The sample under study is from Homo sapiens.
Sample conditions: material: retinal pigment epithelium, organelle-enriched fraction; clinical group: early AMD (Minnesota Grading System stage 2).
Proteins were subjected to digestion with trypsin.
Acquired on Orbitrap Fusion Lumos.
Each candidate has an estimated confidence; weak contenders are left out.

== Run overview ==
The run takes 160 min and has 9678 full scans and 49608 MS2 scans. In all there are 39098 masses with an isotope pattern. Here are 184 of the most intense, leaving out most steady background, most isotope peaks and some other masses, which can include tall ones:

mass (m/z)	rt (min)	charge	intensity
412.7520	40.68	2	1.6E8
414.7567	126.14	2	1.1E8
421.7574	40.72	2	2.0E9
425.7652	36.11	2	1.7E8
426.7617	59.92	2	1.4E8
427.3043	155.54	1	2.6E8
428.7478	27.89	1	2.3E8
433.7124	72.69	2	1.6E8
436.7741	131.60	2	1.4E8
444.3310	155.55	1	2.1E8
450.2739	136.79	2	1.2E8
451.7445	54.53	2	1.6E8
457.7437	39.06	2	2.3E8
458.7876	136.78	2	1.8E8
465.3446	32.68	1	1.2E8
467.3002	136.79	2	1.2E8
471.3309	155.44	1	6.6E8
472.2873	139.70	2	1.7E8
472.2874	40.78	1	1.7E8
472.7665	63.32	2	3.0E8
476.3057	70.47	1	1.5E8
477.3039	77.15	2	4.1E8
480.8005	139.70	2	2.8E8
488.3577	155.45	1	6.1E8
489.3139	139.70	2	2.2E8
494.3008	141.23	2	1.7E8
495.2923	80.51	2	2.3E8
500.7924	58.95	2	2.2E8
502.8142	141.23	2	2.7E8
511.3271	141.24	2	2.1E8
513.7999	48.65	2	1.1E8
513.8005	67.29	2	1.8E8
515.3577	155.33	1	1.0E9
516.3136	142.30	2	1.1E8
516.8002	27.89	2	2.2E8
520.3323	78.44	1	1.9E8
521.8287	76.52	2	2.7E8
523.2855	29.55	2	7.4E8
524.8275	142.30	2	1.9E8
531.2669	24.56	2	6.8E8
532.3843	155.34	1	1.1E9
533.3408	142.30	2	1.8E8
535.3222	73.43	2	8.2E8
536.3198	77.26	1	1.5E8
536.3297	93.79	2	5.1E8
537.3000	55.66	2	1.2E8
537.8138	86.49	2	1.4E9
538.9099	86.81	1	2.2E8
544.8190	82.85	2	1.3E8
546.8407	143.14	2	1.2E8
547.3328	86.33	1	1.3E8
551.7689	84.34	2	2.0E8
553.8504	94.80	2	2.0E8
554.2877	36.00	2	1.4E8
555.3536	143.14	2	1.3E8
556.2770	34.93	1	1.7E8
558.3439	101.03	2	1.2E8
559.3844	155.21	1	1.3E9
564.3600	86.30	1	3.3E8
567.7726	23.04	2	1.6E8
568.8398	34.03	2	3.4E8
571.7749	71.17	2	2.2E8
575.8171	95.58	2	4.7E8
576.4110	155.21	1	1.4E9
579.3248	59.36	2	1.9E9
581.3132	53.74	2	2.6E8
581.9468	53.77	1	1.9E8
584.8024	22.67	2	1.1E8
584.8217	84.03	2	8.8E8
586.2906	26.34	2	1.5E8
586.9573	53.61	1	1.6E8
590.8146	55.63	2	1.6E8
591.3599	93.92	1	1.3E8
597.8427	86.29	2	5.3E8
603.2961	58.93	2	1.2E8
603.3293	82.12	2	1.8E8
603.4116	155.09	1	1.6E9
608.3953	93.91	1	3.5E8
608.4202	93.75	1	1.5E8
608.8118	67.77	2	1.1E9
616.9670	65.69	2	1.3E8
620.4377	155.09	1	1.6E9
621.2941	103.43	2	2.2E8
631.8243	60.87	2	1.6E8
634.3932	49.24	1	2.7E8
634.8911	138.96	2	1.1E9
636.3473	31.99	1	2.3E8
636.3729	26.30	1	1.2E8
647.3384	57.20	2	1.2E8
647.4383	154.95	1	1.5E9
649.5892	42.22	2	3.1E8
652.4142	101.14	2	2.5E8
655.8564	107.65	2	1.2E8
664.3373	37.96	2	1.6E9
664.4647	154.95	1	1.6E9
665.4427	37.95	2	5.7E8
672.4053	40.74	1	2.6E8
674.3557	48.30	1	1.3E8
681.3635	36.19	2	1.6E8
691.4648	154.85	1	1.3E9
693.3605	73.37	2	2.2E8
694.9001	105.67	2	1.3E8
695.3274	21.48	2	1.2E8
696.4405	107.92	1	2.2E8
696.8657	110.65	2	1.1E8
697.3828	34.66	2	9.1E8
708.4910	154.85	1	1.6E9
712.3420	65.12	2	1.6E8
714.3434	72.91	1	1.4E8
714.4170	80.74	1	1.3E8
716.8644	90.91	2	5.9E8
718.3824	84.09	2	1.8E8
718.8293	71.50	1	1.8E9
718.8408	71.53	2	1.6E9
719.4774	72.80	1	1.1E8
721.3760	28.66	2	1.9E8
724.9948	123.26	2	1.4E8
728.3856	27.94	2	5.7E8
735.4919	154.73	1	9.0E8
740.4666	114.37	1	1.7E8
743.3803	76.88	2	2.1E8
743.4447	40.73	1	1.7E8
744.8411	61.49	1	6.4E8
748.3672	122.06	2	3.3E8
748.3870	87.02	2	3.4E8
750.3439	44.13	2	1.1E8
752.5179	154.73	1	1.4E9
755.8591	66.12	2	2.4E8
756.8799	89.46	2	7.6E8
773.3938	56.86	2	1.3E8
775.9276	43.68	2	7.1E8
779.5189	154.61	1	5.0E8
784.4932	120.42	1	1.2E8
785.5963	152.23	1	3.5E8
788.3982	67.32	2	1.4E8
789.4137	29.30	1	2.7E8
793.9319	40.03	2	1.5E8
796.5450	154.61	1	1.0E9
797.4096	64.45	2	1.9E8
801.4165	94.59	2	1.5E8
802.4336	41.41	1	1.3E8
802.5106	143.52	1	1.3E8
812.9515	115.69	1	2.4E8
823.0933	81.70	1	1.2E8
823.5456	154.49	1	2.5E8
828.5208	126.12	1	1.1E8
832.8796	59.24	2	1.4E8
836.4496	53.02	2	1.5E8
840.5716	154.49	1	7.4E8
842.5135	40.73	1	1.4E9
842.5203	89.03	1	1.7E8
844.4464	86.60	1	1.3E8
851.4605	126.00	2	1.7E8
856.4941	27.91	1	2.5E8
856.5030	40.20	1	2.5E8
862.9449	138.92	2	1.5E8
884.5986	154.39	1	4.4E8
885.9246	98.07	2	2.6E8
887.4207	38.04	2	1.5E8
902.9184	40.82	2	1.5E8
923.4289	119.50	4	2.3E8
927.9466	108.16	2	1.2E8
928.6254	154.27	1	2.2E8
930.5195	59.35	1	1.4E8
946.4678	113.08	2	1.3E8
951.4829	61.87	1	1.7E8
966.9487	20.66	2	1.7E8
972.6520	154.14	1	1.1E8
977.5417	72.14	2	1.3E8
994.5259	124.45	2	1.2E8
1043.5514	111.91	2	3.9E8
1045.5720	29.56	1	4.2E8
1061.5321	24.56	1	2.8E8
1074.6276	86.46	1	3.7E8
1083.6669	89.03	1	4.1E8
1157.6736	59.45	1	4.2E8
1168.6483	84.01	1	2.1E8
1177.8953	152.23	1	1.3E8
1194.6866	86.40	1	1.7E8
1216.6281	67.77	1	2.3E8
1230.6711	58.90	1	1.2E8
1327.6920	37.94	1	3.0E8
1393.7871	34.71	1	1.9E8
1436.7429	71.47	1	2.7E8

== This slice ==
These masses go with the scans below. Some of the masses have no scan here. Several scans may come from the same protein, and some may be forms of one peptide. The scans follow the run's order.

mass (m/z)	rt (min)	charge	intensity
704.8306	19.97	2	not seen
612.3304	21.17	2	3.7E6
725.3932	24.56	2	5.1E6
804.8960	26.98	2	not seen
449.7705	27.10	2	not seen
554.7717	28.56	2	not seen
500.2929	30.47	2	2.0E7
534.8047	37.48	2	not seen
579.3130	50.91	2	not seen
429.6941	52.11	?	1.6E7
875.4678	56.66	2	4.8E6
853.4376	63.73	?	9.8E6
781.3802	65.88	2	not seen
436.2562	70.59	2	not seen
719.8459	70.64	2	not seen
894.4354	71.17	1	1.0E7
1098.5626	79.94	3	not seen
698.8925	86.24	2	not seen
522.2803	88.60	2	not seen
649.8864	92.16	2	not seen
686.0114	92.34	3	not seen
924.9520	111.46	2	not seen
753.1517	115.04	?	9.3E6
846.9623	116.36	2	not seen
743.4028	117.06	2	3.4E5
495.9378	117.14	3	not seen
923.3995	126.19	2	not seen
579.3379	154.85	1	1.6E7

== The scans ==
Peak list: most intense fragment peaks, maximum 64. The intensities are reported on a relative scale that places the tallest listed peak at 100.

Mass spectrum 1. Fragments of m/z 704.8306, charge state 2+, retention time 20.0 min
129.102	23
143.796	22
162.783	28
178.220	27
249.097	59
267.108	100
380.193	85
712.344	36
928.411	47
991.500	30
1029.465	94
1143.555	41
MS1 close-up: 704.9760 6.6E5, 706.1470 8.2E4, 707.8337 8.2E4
Labelled peaks: {"y7": 712.344, "y9": 928.411, "y10": 1029.465, "b2": 267.108, "b3": 380.193, "b2-H2O": 249.097}
Candidate peptides:
* EHLTSEAASGNHR	0.90
Protein: Uveal autoantigen with coiled-coil domains and ankyrin repeats (UACA, Q9BZF9)

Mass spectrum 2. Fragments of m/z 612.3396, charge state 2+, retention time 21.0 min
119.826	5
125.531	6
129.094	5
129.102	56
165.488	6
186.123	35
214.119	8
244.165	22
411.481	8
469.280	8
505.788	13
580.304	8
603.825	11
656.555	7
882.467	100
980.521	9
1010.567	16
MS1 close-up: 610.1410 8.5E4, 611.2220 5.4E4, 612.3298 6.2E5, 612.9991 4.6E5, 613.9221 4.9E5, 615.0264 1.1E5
Labelled peaks: {"b2": 186.123, "b6": 580.304, "prec-NH3²⁺": 603.825}
Candidate peptides:
* KGAEPPAPLTSR	0.60
* anything else	0.40
Protein: Semaphorin-6C (SEMA6C, Q9H3T2), if the peptide is right

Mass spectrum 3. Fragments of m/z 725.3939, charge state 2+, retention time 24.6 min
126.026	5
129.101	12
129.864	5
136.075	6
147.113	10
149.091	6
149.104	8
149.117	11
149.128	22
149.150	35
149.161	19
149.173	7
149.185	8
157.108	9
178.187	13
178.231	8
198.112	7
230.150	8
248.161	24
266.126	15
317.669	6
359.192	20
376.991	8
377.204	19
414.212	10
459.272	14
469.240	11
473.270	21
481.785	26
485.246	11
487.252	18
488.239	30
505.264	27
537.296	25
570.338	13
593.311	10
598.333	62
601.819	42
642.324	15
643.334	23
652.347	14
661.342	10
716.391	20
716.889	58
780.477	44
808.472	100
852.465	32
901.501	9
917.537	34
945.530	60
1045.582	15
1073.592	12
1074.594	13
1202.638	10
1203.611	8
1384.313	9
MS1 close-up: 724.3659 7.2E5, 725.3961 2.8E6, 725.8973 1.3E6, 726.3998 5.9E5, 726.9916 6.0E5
Labelled peaks: {"y1": 147.113, "y2": 248.161, "y3": 377.204, "y4": 505.264, "y5": 642.324, "y7": 852.465, "b3": 414.212, "b4": 485.246, "b5": 598.333, "b7": 808.472, "b8": 945.530, "b8²⁺": 473.270, "b9": 1073.592, "b9²⁺": 537.296, "b10": 1202.638, "b10²⁺": 601.819, "b11²⁺": 652.347, "y1-H2O": 129.101, "y2-H2O": 230.150, "y3-H2O": 359.192, "y4-H2O": 487.252, "y4-NH3": 488.239, "b10-NH3²⁺": 593.311, "b11-H2O²⁺": 643.334, "a5": 570.338, "a7": 780.477, "a8": 917.537, "prec-H2O²⁺": 716.391, "prec-NH3²⁺": 716.889, "int(HQ)": 266.126, "b9 isotope": 1074.594}
Candidate peptides:
* RQEALPLHQETK	0.99
Protein: Kinectin (KTN1, Q86UP2)

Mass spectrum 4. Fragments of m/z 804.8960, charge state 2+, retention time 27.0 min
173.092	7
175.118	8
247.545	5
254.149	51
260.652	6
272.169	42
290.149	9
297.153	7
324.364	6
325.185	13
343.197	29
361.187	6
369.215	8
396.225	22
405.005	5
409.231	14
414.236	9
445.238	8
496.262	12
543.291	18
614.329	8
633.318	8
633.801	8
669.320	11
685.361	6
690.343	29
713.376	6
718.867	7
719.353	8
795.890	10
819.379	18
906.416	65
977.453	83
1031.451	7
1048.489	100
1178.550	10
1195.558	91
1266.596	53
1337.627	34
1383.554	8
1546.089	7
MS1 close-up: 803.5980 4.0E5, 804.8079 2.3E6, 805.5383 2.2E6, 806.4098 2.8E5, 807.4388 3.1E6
Labelled peaks: {"y1": 175.118, "y2": 272.169, "y3": 409.231, "y4": 496.262, "y5": 633.318, "y6": 690.343, "y7": 819.379, "y8": 906.416, "y9": 977.453, "y10": 1048.489, "y11": 1195.558, "y12": 1266.596, "y12²⁺": 633.801, "b2": 173.092, "b4": 343.197, "b5": 414.236, "b14": 1337.627, "b14²⁺": 669.320, "b3-H2O": 254.149, "b4-H2O": 325.185, "b5-H2O": 396.225, "b6-H2O": 543.291, "b7-H2O": 614.329, "b8-H2O": 685.361, "prec-H2O²⁺": 795.890, "int(AAF)": 290.149, "int(AAFA)": 361.187}
Candidate peptides:
* ATVAAFAASEGHSHPR	0.99
Protein: Protein lin-7 homolog A (LIN7A, O14910) (or a close relative)

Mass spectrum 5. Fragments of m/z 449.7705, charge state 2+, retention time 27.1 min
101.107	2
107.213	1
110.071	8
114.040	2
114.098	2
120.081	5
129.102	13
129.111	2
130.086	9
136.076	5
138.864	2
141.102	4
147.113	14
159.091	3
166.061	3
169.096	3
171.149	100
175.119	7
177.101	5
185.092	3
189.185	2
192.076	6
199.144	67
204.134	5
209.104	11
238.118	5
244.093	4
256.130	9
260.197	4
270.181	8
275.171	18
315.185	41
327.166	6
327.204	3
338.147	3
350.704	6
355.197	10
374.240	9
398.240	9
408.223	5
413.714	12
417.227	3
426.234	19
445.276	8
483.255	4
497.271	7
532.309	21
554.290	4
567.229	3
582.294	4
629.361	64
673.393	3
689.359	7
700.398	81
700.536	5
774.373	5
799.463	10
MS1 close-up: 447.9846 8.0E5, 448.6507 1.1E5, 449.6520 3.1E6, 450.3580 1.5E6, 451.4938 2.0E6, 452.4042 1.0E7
Labelled peaks: {"y1": 147.113, "y2": 204.134, "y3": 275.171, "y4": 374.240, "y5": 445.276, "y6": 532.309, "y7": 629.361, "y7²⁺": 315.185, "y8": 700.398, "y8²⁺": 350.704, "y9": 799.463, "b2": 199.144, "b3": 270.181, "y1-H2O": 129.102, "y1-NH3": 130.086, "a2": 171.149, "int(AP-CO)": 141.102, "int(AP)": 169.096, "int(PS)": 185.092, "int(APS-H2O)": 238.118, "int(APS)": 256.130, "int(APSA)": 327.166, "int(VAPS)": 355.197, "int(PSAVA)": 426.234, "int(PSAVAG)": 483.255, "imm K": 101.107}
Candidate peptides:
* VVAPSAVAGK	0.99
Protein: NADH dehydrogenase [ubiquinone] 1 beta subcomplex subunit 11, mitochondrial (NDUFB11, Q9NX14)

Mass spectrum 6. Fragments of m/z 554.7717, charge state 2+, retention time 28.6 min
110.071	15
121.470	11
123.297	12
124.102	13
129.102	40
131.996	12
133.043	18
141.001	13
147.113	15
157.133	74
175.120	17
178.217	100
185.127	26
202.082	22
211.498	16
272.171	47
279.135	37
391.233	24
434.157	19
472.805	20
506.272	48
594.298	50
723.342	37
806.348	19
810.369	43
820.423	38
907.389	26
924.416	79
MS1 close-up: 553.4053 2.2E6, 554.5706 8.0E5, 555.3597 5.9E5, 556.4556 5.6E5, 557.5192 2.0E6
Labelled peaks: -
Candidate peptides: no reliable match

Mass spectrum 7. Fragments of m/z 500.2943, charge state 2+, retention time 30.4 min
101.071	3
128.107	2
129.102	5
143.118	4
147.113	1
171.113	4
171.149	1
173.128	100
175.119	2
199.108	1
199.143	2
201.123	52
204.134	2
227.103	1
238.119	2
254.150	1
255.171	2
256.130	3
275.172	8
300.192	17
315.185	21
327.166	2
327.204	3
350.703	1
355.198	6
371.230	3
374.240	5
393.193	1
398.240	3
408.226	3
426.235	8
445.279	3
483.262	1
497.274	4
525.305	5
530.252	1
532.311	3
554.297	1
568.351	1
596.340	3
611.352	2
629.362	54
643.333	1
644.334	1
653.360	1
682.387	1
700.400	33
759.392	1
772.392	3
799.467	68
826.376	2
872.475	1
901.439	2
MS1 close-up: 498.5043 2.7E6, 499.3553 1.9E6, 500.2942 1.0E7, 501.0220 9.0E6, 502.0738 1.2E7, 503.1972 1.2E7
Compared with scan 5, this peptide measures about 101.05 Da heavier. The peaks in common include that scan's y4, y5, y6, y7, y7²⁺, y8, y8²⁺ and y9. Shifted by that mass: scan 5's b2 to 300.192 (b3 here), b3 to 371.230 (b4 here).
Labelled peaks: {"y1": 147.113, "y2": 204.134, "y3": 275.172, "y4": 374.240, "y5": 445.279, "y6": 532.311, "y7": 629.362, "y7²⁺": 315.185, "y8": 700.400, "y8²⁺": 350.703, "y9": 799.467, "b2": 201.123, "b3": 300.192, "b4": 371.230, "y1-H2O": 129.102, "y7-H2O": 611.352, "y8-H2O": 682.387, "a2": 173.128, "int(VA-CO)": 143.118, "int(VA)": 171.113, "int(VV-CO)": 171.149, "int(VV)": 199.143, "int(APS-H2O)": 238.119, "int(APS)": 256.130, "int(APSA)": 327.166, "int(VAPS)": 355.198, "int(PSAVA)": 426.235}
Candidate peptides:
* TVVAPSAVAGK	0.99
Protein: NADH dehydrogenase [ubiquinone] 1 beta subcomplex subunit 11, mitochondrial (NDUFB11, Q9NX14)

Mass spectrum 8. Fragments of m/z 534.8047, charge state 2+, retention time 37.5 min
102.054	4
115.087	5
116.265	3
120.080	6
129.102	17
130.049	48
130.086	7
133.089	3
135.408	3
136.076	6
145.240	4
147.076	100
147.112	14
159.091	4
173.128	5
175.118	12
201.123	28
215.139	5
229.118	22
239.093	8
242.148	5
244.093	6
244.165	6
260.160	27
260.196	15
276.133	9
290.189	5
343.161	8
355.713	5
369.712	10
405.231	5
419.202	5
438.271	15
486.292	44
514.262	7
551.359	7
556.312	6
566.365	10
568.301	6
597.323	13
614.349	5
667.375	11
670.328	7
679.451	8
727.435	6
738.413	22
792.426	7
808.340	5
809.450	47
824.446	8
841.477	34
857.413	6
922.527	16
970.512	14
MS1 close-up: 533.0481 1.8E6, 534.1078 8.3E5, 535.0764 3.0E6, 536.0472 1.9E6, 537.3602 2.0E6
Labelled peaks: {"y1": 147.076, "y2": 260.160, "b2": 244.093, "b5": 568.301, "b6": 667.375, "b7": 738.413, "b7²⁺": 369.712, "b8": 809.450, "b8²⁺": 405.231, "b9": 922.527, "y1-NH3": 130.049, "y2-H2O": 242.148, "b8-NH3": 792.426, "int(PVVAA)": 438.271, "imm E": 102.054}
Candidate peptides:
* NEKPVVAAIQ	0.99
Protein: Peroxisomal bifunctional enzyme (EHHADH, Q08426)

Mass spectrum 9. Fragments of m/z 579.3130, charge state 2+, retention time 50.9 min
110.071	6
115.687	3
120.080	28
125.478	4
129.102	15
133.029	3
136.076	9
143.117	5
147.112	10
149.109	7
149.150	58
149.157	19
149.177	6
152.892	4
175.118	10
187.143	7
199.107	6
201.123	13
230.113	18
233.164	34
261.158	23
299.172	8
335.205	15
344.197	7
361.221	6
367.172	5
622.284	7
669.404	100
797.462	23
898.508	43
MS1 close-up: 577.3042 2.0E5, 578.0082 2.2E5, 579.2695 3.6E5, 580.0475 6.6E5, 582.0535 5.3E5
Labelled peaks: -
Candidate peptides: not identified

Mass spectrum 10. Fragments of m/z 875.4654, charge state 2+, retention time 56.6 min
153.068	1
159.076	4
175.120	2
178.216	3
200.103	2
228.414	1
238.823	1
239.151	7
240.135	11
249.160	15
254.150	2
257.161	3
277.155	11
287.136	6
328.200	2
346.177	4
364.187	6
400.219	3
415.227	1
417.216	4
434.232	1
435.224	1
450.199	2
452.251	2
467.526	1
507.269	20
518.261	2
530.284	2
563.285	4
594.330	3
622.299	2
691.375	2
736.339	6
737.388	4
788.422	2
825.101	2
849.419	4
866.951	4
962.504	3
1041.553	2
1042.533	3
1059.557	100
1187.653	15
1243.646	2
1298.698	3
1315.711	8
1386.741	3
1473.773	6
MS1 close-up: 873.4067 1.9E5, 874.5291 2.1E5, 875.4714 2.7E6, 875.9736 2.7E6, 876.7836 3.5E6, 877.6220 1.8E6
Labelled peaks: {"y1": 175.120, "y4": 507.269, "y5": 622.299, "y6": 736.339, "y7": 849.419, "y8": 962.504, "y9": 1059.557, "y9²⁺": 530.284, "y10": 1187.653, "y10²⁺": 594.330, "y11": 1315.711, "y12": 1386.741, "y13": 1473.773, "y13²⁺": 737.388, "b2": 277.155, "b3": 364.187, "b4": 435.224, "b5": 563.285, "b6": 691.375, "b7": 788.422, "b11": 1243.646, "y9-H2O": 1041.553, "y9-NH3": 1042.533, "y11-NH3": 1298.698, "b3-H2O": 346.177, "b4-H2O": 417.216, "a2": 249.160, "prec-NH3²⁺": 866.951, "int(SA)": 159.076, "int(AQ)": 200.103, "int(QK)": 257.161, "int(SAQ)": 287.136, "int(AQK)": 328.200, "int(LSAQ)": 400.219, "int(SAQK)": 415.227}
Candidate peptides:
* YLSAQKPLLNDGQFR	0.99
Protein: Carnitine O-palmitoyltransferase 2, mitochondrial (CPT2, P23786)

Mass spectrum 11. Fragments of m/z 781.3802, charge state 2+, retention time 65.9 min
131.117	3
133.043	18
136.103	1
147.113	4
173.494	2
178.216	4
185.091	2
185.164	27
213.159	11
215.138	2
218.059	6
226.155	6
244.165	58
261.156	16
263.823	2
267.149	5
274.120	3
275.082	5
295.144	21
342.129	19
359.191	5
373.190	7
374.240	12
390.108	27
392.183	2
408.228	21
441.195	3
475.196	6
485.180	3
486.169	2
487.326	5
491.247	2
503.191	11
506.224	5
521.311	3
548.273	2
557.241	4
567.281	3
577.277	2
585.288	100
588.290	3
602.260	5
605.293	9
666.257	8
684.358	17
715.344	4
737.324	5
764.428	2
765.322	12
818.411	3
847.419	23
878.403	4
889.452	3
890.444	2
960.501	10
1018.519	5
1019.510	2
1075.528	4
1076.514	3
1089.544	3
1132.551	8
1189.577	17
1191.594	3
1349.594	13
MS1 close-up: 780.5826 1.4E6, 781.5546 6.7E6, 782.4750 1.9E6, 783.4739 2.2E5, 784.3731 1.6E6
Labelled peaks: {"y1": 147.113, "y2": 244.165, "y3": 359.191, "y5": 585.288, "y6": 684.358, "y7": 847.419, "y8": 960.501, "y9": 1075.528, "y10": 1132.551, "y11": 1189.577, "y12": 1349.594, "b2": 213.159, "b3": 373.190, "b6": 602.260, "b7": 715.344, "b8": 878.403, "y2-H2O": 226.155, "y5-H2O": 567.281, "a2": 185.164, "int(C(+57.02)G)": 218.059, "int(LC(+57.02))": 274.120, "int(C(+57.02)GG)": 275.082, "int(PED)": 342.129, "int(C(+57.02)GGD)": 390.108, "int(DIY)": 392.183, "int(VPED)": 441.195, "int(DIYV)": 491.247, "imm C(cam)": 133.043}
Candidate peptides:
* VLC(+57.02)GGDIYVPEDPK	0.99
Protein: 4-trimethylaminobutyraldehyde dehydrogenase (ALDH9A1, P49189)

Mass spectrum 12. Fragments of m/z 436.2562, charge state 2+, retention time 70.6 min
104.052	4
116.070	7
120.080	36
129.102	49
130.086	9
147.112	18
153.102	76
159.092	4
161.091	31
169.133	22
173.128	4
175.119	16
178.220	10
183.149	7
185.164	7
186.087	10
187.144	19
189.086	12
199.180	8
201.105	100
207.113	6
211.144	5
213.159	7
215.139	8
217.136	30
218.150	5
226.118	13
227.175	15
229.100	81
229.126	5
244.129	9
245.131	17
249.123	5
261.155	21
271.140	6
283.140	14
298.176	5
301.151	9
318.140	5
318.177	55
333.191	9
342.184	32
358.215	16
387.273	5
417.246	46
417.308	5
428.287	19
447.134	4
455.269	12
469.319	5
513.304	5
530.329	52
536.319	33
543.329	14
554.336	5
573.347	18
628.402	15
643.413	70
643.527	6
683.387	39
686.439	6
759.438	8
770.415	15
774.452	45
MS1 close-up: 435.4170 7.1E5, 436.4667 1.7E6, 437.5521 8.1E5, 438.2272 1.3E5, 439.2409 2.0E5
Labelled peaks: {"y1": 147.112, "y2": 261.155, "y3": 318.177, "y4": 417.246, "y5": 530.329, "y6": 643.413, "y7": 774.452, "b2": 229.100, "b3": 342.184, "b4": 455.269, "b5": 554.336, "y1-H2O": 129.102, "y1-NH3": 130.086, "y2-NH3": 244.129, "y3-NH3": 301.151, "y5-NH3": 513.304, "a2": 201.105, "int(LV-CO)": 185.164, "int(IL-CO)": 199.180, "int(LV)": 213.159, "int(MI-CO)": 217.136, "int(IL)": 227.175, "int(MI)": 245.131, "int(VGN)": 271.140, "int(MIL)": 358.215, "imm M": 104.052}
Candidate peptides:
* PMILVGNK	0.99
Protein: Ras-related protein Rap-1b (RAP1B, P61224) (or a close relative)

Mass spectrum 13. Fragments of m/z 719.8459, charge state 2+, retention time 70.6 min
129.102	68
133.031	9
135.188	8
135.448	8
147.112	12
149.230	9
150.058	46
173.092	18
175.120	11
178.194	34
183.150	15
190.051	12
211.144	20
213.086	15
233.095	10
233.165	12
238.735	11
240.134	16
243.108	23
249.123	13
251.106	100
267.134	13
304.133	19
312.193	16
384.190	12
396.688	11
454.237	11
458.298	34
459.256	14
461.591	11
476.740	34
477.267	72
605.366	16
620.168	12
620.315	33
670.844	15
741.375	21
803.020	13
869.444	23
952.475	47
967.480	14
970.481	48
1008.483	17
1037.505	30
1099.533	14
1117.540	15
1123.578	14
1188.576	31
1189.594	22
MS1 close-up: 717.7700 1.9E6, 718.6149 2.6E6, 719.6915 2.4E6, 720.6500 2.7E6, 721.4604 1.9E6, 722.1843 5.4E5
Labelled peaks: {"y1": 150.058, "y2": 251.106, "y9": 1037.505, "b7": 741.375, "b8": 869.444, "b9": 970.481, "b10": 1117.540, "b11": 1188.576, "y2-H2O": 233.095, "y3-H2O": 304.133, "b4-H2O": 384.190, "b9-H2O": 952.475, "b9-H2O²⁺": 476.740, "b10-H2O": 1099.533, "int(AT)": 173.092, "int(PL-CO)": 183.150, "int(PL)": 211.144, "int(TF)": 249.123}
Candidate peptides:
* GSEKPLEQTFATM	0.99
Protein: Phosphatidylinositol-3-phosphatase SAC1 (SACM1L, Q9NTJ5)

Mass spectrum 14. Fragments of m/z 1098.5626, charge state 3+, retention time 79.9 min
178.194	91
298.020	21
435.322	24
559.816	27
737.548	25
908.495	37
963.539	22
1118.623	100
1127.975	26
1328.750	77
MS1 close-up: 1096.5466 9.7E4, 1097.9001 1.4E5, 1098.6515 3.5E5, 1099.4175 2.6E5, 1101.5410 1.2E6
Labelled peaks: -
Candidate peptides: none found

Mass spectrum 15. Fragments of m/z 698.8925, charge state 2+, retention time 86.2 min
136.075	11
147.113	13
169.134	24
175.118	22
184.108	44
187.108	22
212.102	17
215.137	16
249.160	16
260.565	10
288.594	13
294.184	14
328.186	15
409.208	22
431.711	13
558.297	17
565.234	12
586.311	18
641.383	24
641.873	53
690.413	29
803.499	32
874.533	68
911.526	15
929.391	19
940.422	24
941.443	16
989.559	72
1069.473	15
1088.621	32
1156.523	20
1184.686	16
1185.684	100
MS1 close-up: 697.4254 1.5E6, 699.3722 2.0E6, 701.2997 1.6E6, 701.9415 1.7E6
Labelled peaks: {"y1": 175.118, "y6": 690.413, "y7": 803.499, "y8": 874.533, "y9": 989.559, "y10": 1088.621, "y11": 1185.684, "y12²⁺": 641.873, "b2": 212.102, "a2": 184.108, "int(TL)": 215.137, "int(PPVN(+0.98))": 409.208}
Candidate peptides:
* NPPVN(+0.98)AISTTLLR	0.99
Protein: Peroxisomal bifunctional enzyme (EHHADH, Q08426)

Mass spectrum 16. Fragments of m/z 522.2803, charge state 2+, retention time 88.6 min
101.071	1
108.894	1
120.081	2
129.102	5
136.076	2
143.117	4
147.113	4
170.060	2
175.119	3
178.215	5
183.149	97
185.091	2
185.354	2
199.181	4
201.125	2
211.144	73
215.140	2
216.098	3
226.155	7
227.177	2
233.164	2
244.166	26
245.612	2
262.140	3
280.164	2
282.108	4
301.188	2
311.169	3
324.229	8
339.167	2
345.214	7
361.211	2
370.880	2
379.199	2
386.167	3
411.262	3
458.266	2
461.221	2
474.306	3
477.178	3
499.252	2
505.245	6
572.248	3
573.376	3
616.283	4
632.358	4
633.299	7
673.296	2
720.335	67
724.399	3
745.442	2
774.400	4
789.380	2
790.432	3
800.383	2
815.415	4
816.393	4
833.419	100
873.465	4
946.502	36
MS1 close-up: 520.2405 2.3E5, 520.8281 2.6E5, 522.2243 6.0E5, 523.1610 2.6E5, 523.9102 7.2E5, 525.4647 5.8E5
Labelled peaks: {"y1": 147.113, "y2": 244.166, "y3": 345.214, "y4": 505.245, "y5": 633.299, "y6": 720.335, "y7": 833.419, "y8": 946.502, "b2": 211.144, "b3": 324.229, "b4": 411.262, "y1-H2O": 129.102, "y2-H2O": 226.155, "y5-NH3": 616.283, "y7-H2O": 815.415, "y7-NH3": 816.393, "a2": 183.149, "int(LI-CO)": 199.181, "int(IS)": 201.125, "int(SQ)": 216.098, "int(LI)": 227.177, "int(SQC(+57.02)T)": 477.178, "imm Q": 101.071}
Candidate peptides:
* PLISQC(+57.02)TPK	0.99
Protein: Malate dehydrogenase, mitochondrial (MDH2, P40926)

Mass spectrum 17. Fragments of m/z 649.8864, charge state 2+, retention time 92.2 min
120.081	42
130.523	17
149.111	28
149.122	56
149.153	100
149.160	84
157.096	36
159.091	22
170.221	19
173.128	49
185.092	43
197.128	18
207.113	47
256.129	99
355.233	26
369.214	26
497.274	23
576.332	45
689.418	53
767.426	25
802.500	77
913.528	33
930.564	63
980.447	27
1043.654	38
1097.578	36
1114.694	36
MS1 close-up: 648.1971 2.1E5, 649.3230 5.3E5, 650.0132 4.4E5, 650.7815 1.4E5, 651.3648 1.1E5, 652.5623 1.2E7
Labelled peaks: {"y5": 576.332, "y6": 689.418, "y7": 802.500, "y8": 930.564, "y9": 1043.654, "y10": 1114.694, "b2": 185.092, "b3": 256.129, "b4": 369.214, "b5": 497.274, "y8-NH3": 913.528, "a2": 157.096, "int(LQI)": 355.233}
Candidate peptides:
* SPALQILLTNTK	0.99
Protein: Mevalonate kinase (MVK, Q03426)

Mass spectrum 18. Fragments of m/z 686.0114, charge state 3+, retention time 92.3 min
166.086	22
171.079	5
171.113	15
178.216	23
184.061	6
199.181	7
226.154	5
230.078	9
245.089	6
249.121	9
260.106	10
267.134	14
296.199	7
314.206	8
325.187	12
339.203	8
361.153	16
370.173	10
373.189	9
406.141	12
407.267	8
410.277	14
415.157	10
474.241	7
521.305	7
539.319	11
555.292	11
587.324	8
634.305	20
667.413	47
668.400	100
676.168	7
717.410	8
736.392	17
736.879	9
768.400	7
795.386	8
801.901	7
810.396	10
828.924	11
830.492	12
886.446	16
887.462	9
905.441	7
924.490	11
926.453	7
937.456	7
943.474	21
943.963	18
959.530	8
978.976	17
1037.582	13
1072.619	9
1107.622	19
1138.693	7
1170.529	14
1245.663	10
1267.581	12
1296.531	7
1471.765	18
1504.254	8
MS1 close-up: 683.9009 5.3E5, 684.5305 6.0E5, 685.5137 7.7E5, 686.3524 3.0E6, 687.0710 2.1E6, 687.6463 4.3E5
Labelled peaks: {"y1": 166.086, "y2": 267.134, "y7": 768.400, "y8": 924.490, "y9": 1037.582, "y11": 1245.663, "y13": 1471.765, "y13²⁺": 736.392, "y15²⁺": 828.924, "y16²⁺": 886.446, "y17²⁺": 943.474, "y18²⁺": 978.976, "b2": 171.113, "b15²⁺": 795.386, "y2-H2O": 249.121, "b18-NH3²⁺": 937.456, "int(ANDN)": 415.157}
Candidate peptides:
* VANDNAPEHALRPGFLSTF	0.99
Protein: Ragulator complex protein LAMTOR3 (LAMTOR3, Q9UHA4)

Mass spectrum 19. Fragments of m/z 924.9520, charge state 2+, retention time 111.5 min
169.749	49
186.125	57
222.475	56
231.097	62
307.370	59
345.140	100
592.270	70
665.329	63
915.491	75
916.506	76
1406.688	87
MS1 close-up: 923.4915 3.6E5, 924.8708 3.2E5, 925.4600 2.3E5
Labelled peaks: {"y5": 592.270, "y8": 915.491, "b2": 231.097, "b3": 345.140}
Candidate peptides:
* TENVFVDEPLIHATTY	0.90
Protein: Kinectin (KTN1, Q86UP2)

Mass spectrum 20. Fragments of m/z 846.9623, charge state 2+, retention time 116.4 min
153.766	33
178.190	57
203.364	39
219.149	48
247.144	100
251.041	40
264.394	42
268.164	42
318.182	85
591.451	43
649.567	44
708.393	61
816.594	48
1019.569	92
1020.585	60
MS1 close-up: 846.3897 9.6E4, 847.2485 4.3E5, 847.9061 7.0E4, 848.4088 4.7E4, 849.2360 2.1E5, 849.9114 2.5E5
Labelled peaks: {"y6": 708.393, "y9": 1019.569, "b2": 247.144, "b3": 318.182, "a2": 219.149}
Candidate peptides:
* VFAIQDPTLPLTSYK	0.90
Protein: Phosphoinositide 3-kinase regulatory subunit 4 (PIK3R4, Q99570)

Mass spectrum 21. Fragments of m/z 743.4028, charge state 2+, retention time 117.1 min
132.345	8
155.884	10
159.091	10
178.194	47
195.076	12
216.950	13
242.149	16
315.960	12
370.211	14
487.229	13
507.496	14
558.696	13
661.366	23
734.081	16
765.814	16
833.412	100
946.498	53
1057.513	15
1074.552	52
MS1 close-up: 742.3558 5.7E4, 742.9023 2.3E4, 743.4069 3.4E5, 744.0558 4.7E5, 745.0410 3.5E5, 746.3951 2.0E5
Labelled peaks: {"y6": 661.366, "y8": 833.412, "y9": 946.498, "y10": 1074.552, "y10-NH3": 1057.513, "int(LQ)": 242.149, "int(LQQ)": 370.211}
Candidate peptides:
* GLLQQIGDALSSQR	0.90
Protein: Alpha-1,3-mannosyl-glycoprotein 2-beta-N-acetylglucosaminyltransferase (MGAT1, P26572)

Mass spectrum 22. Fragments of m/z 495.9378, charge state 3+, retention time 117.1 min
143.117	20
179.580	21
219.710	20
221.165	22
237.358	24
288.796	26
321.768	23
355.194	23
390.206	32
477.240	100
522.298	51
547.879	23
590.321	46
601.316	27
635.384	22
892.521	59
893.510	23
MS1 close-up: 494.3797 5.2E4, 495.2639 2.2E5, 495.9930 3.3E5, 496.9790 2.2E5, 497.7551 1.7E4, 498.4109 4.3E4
Labelled peaks: {"y3": 390.206, "y4": 477.240, "y5": 590.321, "b5-H2O": 522.298, "b6-H2O": 635.384, "a2": 143.117}
Candidate peptides:
* GLLQQIGDALSSQR	0.60
* anything else	0.40
Protein: Alpha-1,3-mannosyl-glycoprotein 2-beta-N-acetylglucosaminyltransferase (MGAT1, P26572), if the peptide is right

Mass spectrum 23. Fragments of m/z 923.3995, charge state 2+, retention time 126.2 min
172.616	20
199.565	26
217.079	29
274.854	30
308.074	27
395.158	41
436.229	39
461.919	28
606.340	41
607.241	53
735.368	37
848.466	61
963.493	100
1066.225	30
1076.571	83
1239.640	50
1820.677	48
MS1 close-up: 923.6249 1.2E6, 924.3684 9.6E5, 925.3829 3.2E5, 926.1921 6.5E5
Labelled peaks: {"y3": 436.229, "y5": 606.340, "y6": 735.368, "y7": 848.466, "y8": 963.493, "y9": 1076.571, "y10": 1239.640, "b2": 217.079}
Candidate peptides:
* TDDDC(+57.02)YIDLEAVFNR	0.99
Protein: UDP-GalNAc:beta-1,3-N-acetylgalactosaminyltransferase 2 (B3GALNT2, Q8NCR0)

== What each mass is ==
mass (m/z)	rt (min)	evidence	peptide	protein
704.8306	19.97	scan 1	EHLTSEAASGNHR	UACA
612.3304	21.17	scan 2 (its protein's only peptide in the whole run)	KGAEPPAPLTSR (uncertain)	SEMA6C, if the peptide is right (rests on one peptide)
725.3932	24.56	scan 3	RQEALPLHQETK	KTN1
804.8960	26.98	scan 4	ATVAAFAASEGHSHPR	LIN7A (or a close relative)
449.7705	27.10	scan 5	VVAPSAVAGK	NDUFB11
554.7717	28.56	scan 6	unassigned	-
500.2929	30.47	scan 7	TVVAPSAVAGK	NDUFB11
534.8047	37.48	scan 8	NEKPVVAAIQ	EHHADH
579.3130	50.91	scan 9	unassigned	-
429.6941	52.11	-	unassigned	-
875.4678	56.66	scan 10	YLSAQKPLLNDGQFR	CPT2
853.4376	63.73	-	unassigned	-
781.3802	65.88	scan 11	VLC(+57.02)GGDIYVPEDPK	ALDH9A1
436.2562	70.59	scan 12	PMILVGNK	RAP1B (or a close relative)
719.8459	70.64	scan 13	GSEKPLEQTFATM	SACM1L
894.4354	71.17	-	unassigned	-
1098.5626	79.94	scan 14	unassigned	-
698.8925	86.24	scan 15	NPPVN(+0.98)AISTTLLR	EHHADH
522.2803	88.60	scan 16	PLISQC(+57.02)TPK	MDH2
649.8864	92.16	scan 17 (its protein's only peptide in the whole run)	SPALQILLTNTK	MVK (rests on one peptide)
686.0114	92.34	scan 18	VANDNAPEHALRPGFLSTF	LAMTOR3
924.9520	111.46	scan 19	TENVFVDEPLIHATTY	KTN1
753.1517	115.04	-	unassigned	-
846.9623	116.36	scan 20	VFAIQDPTLPLTSYK	PIK3R4
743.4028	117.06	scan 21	GLLQQIGDALSSQR	MGAT1
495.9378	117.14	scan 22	GLLQQIGDALSSQR (uncertain)	MGAT1, if the peptide is right
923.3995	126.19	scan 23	TDDDC(+57.02)YIDLEAVFNR	B3GALNT2
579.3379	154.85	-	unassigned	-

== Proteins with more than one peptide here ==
- Scans 3 and 19: 2 peptides of Kinectin (KTN1, Q86UP2). These scans cover residues 190-201 and 218-233 of its 1357 residues.
- Scans 5 and 7: 2 peptides of NADH dehydrogenase [ubiquinone] 1 beta subcomplex subunit 11, mitochondrial (NDUFB11, Q9NX14). These scans cover residues 36-46 of its 153 residues.
- Scans 8 and 15: 2 peptides of Peroxisomal bifunctional enzyme (EHHADH, Q08426). These scans cover residues 18-30 and 86-95 of its 723 residues.